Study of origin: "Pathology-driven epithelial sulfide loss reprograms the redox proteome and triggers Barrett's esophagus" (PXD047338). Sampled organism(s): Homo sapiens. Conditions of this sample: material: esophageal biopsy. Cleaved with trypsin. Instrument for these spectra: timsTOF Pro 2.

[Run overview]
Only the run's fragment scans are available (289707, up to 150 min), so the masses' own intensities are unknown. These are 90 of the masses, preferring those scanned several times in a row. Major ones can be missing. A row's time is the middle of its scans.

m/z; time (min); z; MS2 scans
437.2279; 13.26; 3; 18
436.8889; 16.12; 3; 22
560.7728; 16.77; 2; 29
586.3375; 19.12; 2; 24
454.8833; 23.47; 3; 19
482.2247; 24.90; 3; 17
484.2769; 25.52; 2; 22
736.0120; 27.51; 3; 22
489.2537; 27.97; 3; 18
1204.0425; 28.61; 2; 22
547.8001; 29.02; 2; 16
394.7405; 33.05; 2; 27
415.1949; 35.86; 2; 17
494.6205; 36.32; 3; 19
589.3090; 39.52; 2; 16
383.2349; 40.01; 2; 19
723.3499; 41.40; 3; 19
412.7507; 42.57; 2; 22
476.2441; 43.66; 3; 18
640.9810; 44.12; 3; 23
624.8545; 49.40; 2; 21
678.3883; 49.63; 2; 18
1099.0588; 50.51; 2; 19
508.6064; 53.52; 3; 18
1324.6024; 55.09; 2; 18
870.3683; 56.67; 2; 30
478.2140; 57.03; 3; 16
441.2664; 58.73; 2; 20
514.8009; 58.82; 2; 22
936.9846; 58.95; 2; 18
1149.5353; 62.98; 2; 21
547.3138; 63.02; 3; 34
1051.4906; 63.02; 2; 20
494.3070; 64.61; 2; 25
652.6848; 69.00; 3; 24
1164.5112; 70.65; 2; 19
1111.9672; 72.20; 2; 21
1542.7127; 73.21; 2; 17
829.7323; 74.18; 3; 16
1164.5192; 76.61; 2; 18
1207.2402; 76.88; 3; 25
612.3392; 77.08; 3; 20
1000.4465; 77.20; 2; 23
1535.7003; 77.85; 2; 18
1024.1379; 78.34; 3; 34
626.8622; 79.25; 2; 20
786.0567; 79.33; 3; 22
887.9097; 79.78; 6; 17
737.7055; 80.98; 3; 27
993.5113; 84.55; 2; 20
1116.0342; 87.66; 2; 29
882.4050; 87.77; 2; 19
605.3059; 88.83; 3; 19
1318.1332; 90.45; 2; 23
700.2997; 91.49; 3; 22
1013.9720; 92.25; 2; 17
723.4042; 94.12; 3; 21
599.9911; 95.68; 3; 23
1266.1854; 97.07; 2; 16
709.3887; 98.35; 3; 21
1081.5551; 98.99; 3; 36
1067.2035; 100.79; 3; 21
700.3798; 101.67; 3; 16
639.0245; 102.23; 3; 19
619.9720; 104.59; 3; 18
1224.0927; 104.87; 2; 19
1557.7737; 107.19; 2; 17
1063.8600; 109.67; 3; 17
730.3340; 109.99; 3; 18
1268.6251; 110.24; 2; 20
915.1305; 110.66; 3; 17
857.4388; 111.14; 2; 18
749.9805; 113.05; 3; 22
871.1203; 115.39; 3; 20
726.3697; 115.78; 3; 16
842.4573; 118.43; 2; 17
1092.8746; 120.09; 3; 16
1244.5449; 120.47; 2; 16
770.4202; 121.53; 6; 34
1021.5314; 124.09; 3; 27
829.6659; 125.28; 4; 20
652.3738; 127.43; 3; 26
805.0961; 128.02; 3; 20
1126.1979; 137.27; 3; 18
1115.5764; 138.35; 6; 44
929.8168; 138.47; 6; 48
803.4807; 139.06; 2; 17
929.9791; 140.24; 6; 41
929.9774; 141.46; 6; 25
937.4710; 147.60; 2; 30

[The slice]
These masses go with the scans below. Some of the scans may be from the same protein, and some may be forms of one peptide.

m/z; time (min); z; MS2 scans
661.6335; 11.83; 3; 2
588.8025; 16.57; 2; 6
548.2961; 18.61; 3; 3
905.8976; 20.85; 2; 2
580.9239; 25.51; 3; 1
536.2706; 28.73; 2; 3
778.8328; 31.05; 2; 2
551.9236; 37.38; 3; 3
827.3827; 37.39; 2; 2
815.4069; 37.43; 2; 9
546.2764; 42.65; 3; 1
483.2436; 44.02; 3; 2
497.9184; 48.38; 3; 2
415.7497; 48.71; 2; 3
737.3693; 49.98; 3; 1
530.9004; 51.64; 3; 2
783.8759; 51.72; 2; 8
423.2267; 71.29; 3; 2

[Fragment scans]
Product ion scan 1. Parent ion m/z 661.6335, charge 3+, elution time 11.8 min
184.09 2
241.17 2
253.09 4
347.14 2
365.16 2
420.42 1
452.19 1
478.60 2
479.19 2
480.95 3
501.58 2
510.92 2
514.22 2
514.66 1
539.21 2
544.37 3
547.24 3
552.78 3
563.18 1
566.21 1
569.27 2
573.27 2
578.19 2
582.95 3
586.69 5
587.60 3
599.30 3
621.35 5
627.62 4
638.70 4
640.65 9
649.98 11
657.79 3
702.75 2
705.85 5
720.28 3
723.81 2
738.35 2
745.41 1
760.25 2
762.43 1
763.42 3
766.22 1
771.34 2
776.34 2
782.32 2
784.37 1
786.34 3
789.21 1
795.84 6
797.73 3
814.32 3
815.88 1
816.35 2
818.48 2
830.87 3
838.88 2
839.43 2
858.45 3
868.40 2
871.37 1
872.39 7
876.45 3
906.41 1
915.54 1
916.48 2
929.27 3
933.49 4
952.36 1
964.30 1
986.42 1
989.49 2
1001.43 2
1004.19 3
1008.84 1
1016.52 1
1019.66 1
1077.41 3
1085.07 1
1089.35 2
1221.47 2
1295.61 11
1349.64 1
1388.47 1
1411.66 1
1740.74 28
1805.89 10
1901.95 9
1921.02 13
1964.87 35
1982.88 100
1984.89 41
Leading candidate: NKSNEDQSM(+15.99)GNW(+31.99)QIKR
P(correct): 40%
Alternative assignments: -
Source protein: Prelamin-A/C (LMNA, P02545), if the peptide is right
Fragment annotation: {"452.19": "b8^2", "573.27": "b5", "720.28": "b12^2", "745.41": "y5-NH3", "762.43": "y5", "816.35": "b7", "916.48": "y7-NH3", "933.49": "y7", "986.42": "b9-CH4SO", "1016.52": "y8-CH4SO", "1221.47": "b11", "1295.61": "y10", "1740.74": "y14"}

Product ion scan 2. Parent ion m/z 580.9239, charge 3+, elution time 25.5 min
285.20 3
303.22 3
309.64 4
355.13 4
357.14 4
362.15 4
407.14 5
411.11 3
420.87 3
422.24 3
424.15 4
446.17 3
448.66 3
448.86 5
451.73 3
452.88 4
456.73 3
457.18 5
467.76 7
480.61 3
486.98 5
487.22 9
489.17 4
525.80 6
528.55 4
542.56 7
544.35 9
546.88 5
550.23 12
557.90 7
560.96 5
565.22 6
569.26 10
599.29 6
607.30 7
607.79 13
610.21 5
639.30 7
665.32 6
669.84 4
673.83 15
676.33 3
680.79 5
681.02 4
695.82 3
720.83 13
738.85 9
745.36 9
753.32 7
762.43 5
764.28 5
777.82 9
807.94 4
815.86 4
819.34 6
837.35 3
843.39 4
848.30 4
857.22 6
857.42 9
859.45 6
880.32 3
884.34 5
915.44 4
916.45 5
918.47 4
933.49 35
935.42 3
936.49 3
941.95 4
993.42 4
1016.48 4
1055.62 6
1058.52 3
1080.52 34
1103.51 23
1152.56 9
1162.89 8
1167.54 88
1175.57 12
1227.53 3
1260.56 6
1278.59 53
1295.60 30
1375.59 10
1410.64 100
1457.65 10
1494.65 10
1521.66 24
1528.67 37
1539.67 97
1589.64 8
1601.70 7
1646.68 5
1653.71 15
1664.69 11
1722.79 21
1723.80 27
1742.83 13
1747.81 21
Leading candidate: SNEDQSM(+15.99)GNW(+31.99)QIKR
P(correct): 90%
Alternative assignments: -
Source protein: Prelamin-A/C (LMNA, P02545)
Fragment annotation: {"285.20": "y2-H2O", "544.35": "y4", "639.30": "y10-H2O^2", "762.43": "y5", "859.45": "y6-NH3", "916.45": "y7-NH3", "933.49": "y7", "1080.52": "y8", "1167.54": "y9", "1278.59": "y10-NH3", "1295.60": "y10", "1410.64": "y11", "1521.66": "y12-H2O", "1539.67": "y12", "1653.71": "y13"}

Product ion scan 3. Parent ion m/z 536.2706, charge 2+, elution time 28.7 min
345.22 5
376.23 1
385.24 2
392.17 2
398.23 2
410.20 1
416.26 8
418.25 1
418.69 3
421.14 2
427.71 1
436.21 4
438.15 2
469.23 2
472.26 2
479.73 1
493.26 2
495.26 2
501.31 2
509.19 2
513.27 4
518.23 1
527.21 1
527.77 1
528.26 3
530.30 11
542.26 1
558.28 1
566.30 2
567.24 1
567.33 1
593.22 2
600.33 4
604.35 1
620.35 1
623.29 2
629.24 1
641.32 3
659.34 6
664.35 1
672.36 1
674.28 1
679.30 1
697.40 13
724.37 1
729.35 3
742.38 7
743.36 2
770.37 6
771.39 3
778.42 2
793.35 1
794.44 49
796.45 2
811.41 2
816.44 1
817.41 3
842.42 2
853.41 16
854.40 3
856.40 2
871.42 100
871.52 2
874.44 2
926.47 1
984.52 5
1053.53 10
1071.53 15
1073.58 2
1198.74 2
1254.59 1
Leading candidate: SLET(-18.01)ENAGLR
P(correct): 85%
Alternative assignments: SLE(-18.01)TENAGLR 5%
These differ only in where the modification sits.
Source protein: Prelamin-A/C (LMNA, P02545)
Fragment annotation, assuming the first: {"345.22": "y3", "416.26": "y4", "427.71": "y8-NH3^2", "436.21": "y8^2", "513.27": "y5-NH3", "527.77": "precursor-NH3^2", "530.30": "y5", "641.32": "y6-H2O", "659.34": "y6", "724.37": "y7-H2O", "742.38": "y7", "853.41": "y8-H2O", "854.40": "y8-NH3", "871.42": "y8", "984.52": "y9", "1071.53": "precursor"}

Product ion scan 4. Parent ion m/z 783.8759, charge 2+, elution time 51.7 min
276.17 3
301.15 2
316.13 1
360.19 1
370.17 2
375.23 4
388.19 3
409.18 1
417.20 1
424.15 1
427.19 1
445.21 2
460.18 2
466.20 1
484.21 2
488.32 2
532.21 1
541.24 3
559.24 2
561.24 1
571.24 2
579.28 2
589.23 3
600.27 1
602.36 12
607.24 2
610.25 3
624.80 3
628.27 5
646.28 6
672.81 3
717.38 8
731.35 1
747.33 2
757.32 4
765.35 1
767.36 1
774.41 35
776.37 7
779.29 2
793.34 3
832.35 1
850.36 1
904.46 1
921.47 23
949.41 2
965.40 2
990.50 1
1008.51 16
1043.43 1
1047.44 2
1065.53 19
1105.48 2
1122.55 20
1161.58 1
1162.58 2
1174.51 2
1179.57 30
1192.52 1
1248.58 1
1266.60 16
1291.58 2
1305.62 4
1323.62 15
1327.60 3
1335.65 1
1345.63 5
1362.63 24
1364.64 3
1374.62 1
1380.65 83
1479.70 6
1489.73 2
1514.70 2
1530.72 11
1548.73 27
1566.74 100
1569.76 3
Leading candidate: SVGGSGGGSFGDNLVTR
P(correct): 99%
Alternative assignments: -
Source protein: Prelamin-A/C (LMNA, P02545)
Fragment annotation: {"276.17": "y2", "301.15": "b4", "370.17": "b5-H2O", "375.23": "y3", "427.19": "b6-H2O", "484.21": "b7-H2O", "488.32": "y4", "541.24": "b8-H2O", "559.24": "b8", "602.36": "y5", "624.80": "y13-H2O^2", "628.27": "b9-H2O", "646.28": "b9", "717.38": "y6", "731.35": "y16-H2O^2", "765.35": "a10", "774.41": "y7", "793.34": "b10", "832.35": "b11-H2O", "850.36": "b11", "904.46": "y8-NH3", "921.47": "y8", "965.40": "b12", "990.50": "y9-H2O", "1008.51": "y9", "1065.53": "y10", "1122.55": "y11", "1161.58": "y12-H2O", "1174.51": "b14-H2O", "1179.57": "y12", "1192.52": "b14", "1248.58": "y13-H2O", "1266.60": "y13", "1291.58": "b15", "1305.62": "y14-H2O", "1323.62": "y14", "1362.63": "y15-H2O", "1374.62": "b16-H2O", "1380.65": "y15", "1479.70": "y16", "1566.74": "precursor"}

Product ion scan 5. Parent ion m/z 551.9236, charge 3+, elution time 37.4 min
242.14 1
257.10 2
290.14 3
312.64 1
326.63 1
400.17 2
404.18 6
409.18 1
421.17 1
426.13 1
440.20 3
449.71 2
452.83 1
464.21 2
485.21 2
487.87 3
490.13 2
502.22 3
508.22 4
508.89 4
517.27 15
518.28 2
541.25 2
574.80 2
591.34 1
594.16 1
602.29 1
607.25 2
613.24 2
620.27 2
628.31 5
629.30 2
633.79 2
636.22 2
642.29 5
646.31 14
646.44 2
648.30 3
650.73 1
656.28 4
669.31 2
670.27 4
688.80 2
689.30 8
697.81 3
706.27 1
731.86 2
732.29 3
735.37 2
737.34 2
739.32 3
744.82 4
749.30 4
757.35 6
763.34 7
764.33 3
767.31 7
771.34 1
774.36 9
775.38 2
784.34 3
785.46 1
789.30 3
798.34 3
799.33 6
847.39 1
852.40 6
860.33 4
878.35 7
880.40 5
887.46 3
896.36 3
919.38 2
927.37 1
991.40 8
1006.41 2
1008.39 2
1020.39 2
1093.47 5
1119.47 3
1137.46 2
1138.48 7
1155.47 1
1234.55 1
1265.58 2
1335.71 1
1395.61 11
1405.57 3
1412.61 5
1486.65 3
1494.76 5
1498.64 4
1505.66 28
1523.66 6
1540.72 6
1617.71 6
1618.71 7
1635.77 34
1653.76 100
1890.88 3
Leading candidate: LQEKEDLQELNDR with an aluminium ion in place of three protons (+23.958 Da) (unlocalised)
P(correct): 90%
Alternative assignments: -
Source protein: Prelamin-A/C (LMNA, P02545)
Fragment annotation: {"290.14": "y2", "404.18": "y3", "517.27": "y4", "628.31": "y5-H2O", "633.79": "y10-NH3^2", "642.29": "y10^2", "646.31": "y5", "697.81": "y11-H2O^2", "749.30": "b6-H2O", "757.35": "y6-NH3", "767.31": "b6", "774.36": "y6", "852.40": "a7", "880.40": "b7", "887.46": "y7", "1119.47": "b9-H2O", "1137.46": "y9-H2O", "1155.47": "y9", "1265.58": "y10-H2O", "1395.61": "y11-NH3", "1412.61": "y11", "1523.66": "y12-NH3", "1653.76": "precursor"}

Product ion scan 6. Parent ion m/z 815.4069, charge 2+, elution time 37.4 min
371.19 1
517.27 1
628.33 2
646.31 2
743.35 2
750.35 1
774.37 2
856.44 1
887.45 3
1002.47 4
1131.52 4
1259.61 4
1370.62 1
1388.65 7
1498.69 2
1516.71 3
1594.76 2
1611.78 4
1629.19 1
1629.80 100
Against scan 5, the neutral mass is about 23.95 Da lighter. The peaks in common include scan 5's y4, y5, y6 and y7. Shifted by that mass: that scan's b6 to 743.35, b7 to 856.44, y9 to 1131.52, y11 to 1388.65.
Leading candidate: LQEKEDLQELNDR
P(correct): 99%
Alternative assignments: -
Source protein: Prelamin-A/C (LMNA, P02545)
Fragment annotation: {"371.19": "b3", "517.27": "y4", "628.33": "b5", "646.31": "y5", "743.35": "b6", "750.35": "y12-NH3^2", "774.37": "y6", "856.44": "b7", "887.45": "y7", "1002.47": "y8", "1131.52": "y9", "1259.61": "y10", "1388.65": "y11", "1498.69": "y12-H2O", "1516.71": "y12", "1629.80": "precursor"}

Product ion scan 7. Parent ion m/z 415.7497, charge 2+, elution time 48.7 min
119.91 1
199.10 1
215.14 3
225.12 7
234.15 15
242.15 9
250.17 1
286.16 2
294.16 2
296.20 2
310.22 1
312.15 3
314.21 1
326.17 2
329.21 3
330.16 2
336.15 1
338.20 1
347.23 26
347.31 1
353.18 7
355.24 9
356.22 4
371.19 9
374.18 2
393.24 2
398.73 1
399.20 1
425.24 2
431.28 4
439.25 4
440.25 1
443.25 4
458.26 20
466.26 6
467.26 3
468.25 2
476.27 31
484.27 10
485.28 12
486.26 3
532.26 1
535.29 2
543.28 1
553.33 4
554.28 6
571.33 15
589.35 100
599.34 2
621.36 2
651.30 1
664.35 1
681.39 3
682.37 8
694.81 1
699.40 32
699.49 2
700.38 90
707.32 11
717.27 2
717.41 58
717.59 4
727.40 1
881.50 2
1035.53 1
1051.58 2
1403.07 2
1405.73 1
Leading candidate: LQLELSK
P(correct): 99%
Alternative assignments: -
Source protein: Prelamin-A/C (LMNA, P02545) (or a close relative)
Fragment annotation: {"225.12": "b2-NH3", "234.15": "y2", "242.15": "b2", "312.15": "int ELS-H2O", "329.21": "y3-H2O", "330.16": "int ELS", "338.20": "b3-NH3", "347.23": "y3", "355.24": "b3", "371.19": "int QLE", "443.25": "int LELS", "458.26": "y4-H2O", "466.26": "b4-H2O", "467.26": "b4-NH3", "476.27": "y4", "484.27": "b4", "589.35": "y5", "699.40": "y6-H2O", "700.38": "y6-NH3", "717.41": "y6"}

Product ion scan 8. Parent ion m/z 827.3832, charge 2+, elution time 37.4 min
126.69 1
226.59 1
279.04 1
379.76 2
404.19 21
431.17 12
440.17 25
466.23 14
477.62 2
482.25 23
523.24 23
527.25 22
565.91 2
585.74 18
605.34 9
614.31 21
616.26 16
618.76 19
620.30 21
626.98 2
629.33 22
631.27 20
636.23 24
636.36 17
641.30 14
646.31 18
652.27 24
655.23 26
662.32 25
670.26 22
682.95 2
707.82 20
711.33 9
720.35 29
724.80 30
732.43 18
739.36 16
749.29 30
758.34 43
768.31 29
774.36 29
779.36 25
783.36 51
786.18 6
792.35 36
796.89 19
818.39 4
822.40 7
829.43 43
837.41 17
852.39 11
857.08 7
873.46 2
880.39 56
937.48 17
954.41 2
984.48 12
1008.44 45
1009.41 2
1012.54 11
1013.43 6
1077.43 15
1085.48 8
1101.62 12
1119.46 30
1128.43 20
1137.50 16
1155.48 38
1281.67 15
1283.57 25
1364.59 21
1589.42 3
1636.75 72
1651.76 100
Same neutral mass as scan 5, in a different charge state and at about the same time. The peaks in common include that scan's b7, y3, y5, y6 and y9.
Leading candidate: LQEKEDLQELNDR + an aluminium ion in place of three protons (+23.958 Da) (site open)
P(correct): 90%
Alternative assignments: -
Source protein: Prelamin-A/C (LMNA, P02545)
Fragment annotation: {"404.19": "y3", "482.25": "b4-NH3", "646.31": "y5", "652.27": "b5", "749.29": "b6-H2O", "774.36": "y6", "818.39": "precursor-H2O^2", "852.39": "a7", "880.39": "b7", "984.48": "y8-H2O", "1008.44": "b8", "1119.46": "b9-H2O", "1137.50": "b9", "1155.48": "y9", "1283.57": "y10", "1364.59": "b11"}

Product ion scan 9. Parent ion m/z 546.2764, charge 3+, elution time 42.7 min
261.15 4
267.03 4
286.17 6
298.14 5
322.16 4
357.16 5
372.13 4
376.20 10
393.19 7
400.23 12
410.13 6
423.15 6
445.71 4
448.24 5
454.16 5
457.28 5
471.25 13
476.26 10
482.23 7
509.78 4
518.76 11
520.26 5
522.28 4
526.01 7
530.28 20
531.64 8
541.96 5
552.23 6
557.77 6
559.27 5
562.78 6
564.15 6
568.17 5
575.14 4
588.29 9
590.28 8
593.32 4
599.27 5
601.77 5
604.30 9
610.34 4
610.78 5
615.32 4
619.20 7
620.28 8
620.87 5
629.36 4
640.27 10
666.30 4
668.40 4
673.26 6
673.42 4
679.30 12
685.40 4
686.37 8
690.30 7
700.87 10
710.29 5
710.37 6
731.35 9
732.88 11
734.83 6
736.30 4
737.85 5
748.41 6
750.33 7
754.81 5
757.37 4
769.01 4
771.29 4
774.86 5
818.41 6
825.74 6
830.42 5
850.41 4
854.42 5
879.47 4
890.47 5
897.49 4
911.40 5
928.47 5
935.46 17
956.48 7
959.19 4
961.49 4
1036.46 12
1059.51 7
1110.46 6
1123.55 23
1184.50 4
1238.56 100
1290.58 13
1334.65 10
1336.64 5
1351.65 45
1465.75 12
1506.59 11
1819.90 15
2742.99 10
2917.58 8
Leading candidate: TALIN(+0.98)STGEEVAM(+15.99)RK
P(correct): 99%
Alternative assignments: -
Source protein: Prelamin-A/C (LMNA, P02545)
Fragment annotation: {"261.15": "y4^2", "286.17": "b3", "518.76": "y9^2", "610.78": "y11-H2O^2", "685.40": "y6-CH4SO", "700.87": "y13-CH4SO^2", "732.88": "y13^2", "935.46": "y8", "1123.55": "y10", "1238.56": "y11", "1351.65": "y12"}

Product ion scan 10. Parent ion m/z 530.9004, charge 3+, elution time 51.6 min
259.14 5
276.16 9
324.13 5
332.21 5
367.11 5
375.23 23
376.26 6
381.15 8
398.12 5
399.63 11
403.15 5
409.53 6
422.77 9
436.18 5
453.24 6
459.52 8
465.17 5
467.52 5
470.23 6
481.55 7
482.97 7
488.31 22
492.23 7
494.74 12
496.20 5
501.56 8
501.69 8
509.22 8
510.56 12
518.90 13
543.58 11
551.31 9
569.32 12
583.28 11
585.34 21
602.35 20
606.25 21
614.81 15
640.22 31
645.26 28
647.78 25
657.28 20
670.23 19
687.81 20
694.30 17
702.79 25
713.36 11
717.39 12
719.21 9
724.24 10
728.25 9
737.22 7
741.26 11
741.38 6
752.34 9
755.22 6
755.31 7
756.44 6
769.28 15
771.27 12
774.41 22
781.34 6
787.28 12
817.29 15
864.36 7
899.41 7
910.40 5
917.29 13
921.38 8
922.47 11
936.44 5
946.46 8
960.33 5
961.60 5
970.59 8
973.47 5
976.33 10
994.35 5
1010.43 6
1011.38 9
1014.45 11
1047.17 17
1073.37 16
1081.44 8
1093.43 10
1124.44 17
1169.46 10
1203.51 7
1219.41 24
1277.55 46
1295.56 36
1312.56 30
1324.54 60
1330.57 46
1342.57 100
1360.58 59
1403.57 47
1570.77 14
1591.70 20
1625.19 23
Leading candidate: no reliable match

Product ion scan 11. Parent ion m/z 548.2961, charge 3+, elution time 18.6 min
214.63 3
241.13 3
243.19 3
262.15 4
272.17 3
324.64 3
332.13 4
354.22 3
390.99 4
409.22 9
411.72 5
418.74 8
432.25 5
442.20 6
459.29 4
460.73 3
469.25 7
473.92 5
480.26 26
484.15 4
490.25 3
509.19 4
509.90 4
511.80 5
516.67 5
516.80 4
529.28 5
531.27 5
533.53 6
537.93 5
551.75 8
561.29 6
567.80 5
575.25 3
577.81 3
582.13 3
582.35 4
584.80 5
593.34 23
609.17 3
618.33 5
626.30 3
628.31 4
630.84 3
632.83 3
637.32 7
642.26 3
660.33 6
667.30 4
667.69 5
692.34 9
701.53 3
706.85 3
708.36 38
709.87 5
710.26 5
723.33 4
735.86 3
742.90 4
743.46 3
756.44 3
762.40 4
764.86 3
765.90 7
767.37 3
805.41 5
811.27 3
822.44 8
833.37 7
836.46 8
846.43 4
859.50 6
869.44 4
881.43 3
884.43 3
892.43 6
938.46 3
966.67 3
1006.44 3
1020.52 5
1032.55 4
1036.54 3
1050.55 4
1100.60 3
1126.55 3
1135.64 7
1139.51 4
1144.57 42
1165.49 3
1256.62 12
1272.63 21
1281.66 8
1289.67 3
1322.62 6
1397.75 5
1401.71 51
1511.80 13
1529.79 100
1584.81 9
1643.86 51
Leading candidate: no confident match

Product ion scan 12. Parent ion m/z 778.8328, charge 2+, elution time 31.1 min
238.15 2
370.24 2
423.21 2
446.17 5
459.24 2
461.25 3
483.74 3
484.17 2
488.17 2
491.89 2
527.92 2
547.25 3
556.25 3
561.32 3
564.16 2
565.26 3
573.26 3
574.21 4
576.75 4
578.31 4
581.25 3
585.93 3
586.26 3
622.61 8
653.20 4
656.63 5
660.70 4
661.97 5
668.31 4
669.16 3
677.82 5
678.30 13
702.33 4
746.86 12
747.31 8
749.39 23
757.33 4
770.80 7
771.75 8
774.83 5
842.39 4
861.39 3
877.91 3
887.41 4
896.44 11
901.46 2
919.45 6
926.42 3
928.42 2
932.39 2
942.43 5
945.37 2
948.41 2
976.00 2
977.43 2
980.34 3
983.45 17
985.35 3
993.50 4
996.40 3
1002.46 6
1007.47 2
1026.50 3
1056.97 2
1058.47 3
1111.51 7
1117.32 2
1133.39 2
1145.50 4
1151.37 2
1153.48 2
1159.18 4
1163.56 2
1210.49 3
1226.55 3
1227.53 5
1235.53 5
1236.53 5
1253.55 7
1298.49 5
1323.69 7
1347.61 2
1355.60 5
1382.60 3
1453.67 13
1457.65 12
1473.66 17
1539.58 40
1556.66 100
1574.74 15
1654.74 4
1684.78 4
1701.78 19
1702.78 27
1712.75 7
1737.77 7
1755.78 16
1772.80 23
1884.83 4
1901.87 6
Leading candidate: SNEDQSM(+15.99)GNW(+3.99)QIK
P(correct): 35%
Alternative assignments: -
Source protein: Prelamin-A/C (LMNA, P02545), if the peptide is right
Fragment annotation: {"370.24": "y3-H2O", "547.25": "y9-H2O^2", "574.21": "b5", "678.30": "y11^2", "749.39": "y6", "896.44": "y7", "983.45": "y8", "1111.51": "y9", "1226.55": "y10", "1355.60": "y11", "1556.66": "precursor"}

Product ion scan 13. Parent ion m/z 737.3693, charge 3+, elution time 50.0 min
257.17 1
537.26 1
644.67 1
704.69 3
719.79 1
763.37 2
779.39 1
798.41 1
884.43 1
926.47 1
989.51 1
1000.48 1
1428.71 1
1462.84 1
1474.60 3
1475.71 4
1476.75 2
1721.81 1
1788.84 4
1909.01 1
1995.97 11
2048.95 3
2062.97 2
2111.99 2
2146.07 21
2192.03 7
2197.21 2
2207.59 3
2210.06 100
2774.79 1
Leading candidate: VDAENRLQTM(+15.99)KEELDFQK
P(correct): 90%
Alternative assignments: -
Source protein: Prelamin-A/C (LMNA, P02545)
Fragment annotation: {"779.39": "y6", "798.41": "b7", "926.47": "b8", "1788.84": "b15", "1995.97": "y16", "2210.06": "precursor"}

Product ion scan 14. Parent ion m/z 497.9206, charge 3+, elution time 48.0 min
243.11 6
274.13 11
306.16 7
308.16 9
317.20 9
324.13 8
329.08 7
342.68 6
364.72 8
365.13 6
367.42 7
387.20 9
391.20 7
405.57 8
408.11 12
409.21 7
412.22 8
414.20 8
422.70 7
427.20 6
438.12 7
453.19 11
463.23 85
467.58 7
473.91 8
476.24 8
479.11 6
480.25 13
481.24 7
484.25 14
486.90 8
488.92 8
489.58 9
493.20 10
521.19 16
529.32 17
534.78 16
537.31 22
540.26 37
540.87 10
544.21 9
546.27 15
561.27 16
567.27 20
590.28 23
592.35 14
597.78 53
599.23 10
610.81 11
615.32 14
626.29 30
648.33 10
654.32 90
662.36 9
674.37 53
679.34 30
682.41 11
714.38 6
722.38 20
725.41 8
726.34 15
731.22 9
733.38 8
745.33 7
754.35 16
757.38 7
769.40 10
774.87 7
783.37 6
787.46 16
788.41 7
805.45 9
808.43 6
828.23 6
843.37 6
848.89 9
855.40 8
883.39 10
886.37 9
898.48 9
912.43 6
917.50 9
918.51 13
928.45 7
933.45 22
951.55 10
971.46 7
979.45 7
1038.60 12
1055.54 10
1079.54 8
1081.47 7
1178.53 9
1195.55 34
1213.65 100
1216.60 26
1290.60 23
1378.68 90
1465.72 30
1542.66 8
Leading candidate: LALDM(+31.99)EIHAYRK
P(correct): 90%
Alternative assignments: -
Source protein: Prelamin-A/C (LMNA, P02545)
Fragment annotation: {"521.19": "int LDM(+31.99)E", "537.31": "y4", "540.26": "y8^2", "597.78": "y9^2", "654.32": "y10^2", "674.37": "y5", "787.46": "y6", "898.48": "y7-H2O", "1079.54": "y8", "1290.60": "y10-NH3", "1378.68": "y11"}

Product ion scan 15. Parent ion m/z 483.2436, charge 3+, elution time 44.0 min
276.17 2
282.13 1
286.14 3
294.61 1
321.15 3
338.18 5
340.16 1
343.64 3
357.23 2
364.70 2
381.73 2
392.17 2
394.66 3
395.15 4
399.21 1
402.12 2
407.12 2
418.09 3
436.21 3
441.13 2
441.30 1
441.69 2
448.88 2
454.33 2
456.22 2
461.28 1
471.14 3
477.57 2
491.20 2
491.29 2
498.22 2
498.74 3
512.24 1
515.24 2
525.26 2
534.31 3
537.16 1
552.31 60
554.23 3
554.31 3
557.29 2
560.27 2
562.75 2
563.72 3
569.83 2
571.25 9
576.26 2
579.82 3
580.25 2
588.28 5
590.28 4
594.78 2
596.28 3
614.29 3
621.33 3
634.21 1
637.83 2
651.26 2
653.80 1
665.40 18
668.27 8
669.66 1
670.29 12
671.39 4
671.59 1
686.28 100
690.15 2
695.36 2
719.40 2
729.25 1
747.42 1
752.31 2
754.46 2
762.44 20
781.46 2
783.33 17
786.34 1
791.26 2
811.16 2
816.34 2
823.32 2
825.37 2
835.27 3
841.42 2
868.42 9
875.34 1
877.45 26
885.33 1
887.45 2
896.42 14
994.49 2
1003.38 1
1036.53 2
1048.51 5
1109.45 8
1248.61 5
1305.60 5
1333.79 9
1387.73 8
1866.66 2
Leading candidate: RQNGDDPLLTYR
P(correct): 99%
Alternative assignments: -
Source protein: Prelamin-A/C (LMNA, P02545)
Fragment annotation: {"286.14": "b5^2", "321.15": "y2-NH3", "338.18": "y2", "343.64": "b6^2", "381.73": "y6^2", "392.17": "b7^2", "399.21": "b3", "456.22": "b4", "477.57": "precursor-NH3^3", "525.26": "y9^2", "552.31": "y4", "554.23": "b5-NH3", "571.25": "b5", "665.40": "y5", "668.27": "b6-H2O", "686.28": "b6", "762.44": "y6", "783.33": "b7", "868.42": "a8", "896.42": "b8"}

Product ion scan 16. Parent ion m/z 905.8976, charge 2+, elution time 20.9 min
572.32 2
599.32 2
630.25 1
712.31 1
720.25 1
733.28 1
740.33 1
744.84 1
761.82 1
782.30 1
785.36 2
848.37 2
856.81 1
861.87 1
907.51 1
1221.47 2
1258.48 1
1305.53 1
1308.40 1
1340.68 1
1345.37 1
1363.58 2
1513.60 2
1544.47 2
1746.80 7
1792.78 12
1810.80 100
Leading candidate: no reliable match

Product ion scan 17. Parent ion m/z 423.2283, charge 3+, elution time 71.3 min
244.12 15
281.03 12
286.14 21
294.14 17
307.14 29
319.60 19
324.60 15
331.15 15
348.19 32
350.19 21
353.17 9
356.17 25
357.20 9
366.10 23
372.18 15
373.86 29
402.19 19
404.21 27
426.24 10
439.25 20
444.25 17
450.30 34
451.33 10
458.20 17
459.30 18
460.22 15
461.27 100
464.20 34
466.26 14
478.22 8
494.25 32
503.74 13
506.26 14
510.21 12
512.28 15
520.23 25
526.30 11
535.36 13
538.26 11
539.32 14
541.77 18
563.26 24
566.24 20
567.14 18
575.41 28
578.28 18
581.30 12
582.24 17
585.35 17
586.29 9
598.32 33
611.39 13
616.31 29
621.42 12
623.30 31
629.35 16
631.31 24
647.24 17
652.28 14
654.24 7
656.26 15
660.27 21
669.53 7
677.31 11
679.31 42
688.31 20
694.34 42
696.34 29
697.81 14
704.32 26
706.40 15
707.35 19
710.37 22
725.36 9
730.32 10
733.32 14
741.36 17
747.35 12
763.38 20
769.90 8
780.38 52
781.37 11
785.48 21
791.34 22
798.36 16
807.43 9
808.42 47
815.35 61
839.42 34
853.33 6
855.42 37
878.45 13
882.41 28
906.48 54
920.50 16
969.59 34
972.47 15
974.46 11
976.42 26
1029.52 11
Leading candidate: LKDLEALLNSK with an aluminium ion in place of three protons (+23.958 Da) (unlocalised)
P(correct): 85%
Alternative assignments: -
Source protein: Prelamin-A/C (LMNA, P02545)
Fragment annotation: {"348.19": "y3", "353.17": "a3", "404.21": "b7^2", "444.25": "y4-NH3", "461.27": "y4", "466.26": "a4", "494.25": "b4", "623.30": "b5", "677.31": "b6-NH3", "694.34": "b6", "807.43": "b7", "920.50": "b8"}

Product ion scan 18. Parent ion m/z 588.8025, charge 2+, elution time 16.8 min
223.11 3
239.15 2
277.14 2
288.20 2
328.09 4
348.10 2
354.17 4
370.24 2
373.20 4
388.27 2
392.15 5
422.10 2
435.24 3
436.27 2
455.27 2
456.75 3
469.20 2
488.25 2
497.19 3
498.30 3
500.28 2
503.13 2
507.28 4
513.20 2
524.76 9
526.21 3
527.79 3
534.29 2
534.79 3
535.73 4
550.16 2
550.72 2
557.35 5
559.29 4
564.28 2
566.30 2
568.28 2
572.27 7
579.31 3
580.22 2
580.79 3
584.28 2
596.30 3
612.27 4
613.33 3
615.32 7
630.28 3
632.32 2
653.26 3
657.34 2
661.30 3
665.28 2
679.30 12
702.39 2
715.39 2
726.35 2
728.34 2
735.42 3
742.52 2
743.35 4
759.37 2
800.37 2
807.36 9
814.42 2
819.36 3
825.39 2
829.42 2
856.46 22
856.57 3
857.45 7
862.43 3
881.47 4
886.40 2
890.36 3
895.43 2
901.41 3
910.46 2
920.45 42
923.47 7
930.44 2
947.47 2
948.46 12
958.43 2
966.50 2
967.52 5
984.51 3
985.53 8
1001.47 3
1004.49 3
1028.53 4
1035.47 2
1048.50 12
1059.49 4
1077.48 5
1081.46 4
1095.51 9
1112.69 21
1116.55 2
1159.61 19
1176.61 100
Leading candidate: KQLQDEM(+15.99)LR
P(correct): 99%
Alternative assignments: -
Source protein: Prelamin-A/C (LMNA, P02545)
Fragment annotation: {"239.15": "b2-H2O", "288.20": "y2", "370.24": "b3", "435.24": "y3", "498.30": "b4", "500.28": "y4-CH4SO", "524.76": "y8^2", "564.28": "y4", "596.30": "b5-NH3", "613.33": "b5", "661.30": "y5-H2O", "679.30": "y5", "807.36": "y6", "920.45": "y7", "1048.50": "y8"}

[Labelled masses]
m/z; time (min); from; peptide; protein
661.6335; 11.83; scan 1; NKSNEDQSM(+15.99)GNW(+31.99)QIKR (only a guess); LMNA, if the peptide is right
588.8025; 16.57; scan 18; KQLQDEM(+15.99)LR; LMNA
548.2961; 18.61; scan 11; unknown; -
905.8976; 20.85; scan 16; unknown; -
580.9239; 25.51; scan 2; SNEDQSM(+15.99)GNW(+31.99)QIKR; LMNA
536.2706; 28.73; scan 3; SLET(-18.01)ENAGLR (site uncertain); LMNA
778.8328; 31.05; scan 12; SNEDQSM(+15.99)GNW(+3.99)QIK (only a guess); LMNA, if the peptide is right
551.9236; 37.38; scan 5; LQEKEDLQELNDR with an aluminium ion in place of three protons (+23.958 Da); the site is not settled; LMNA
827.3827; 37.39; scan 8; LQEKEDLQELNDR with an aluminium ion in place of three protons (+23.958 Da); the site is not settled; LMNA
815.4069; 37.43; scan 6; LQEKEDLQELNDR; LMNA
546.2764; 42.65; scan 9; TALIN(+0.98)STGEEVAM(+15.99)RK; LMNA
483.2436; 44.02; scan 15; RQNGDDPLLTYR; LMNA
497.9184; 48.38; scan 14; LALDM(+31.99)EIHAYRK; LMNA
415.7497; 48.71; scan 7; LQLELSK; LMNA (or a close relative)
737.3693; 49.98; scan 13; VDAENRLQTM(+15.99)KEELDFQK; LMNA
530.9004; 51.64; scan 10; unknown; -
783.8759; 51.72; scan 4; SVGGSGGGSFGDNLVTR; LMNA
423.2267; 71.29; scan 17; LKDLEALLNSK plus an aluminium ion in place of three protons (+23.958 Da), site not determined; LMNA

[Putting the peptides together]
- Scans 2, 3, 4, 5, 6, 7, 8, 9, 13, 14, 15, 17 and 18: 11 peptides of Prelamin-A/C (LMNA, P02545). These scans cover residues 29-41, 51-60, 102-108, 134-144, 181-189, 191-208, 367-378, 458-482, 528-542 and 628-644 of its 664 residues. 1 of the peptides could also come from a close relative. Scans 1 and 12 may belong here too.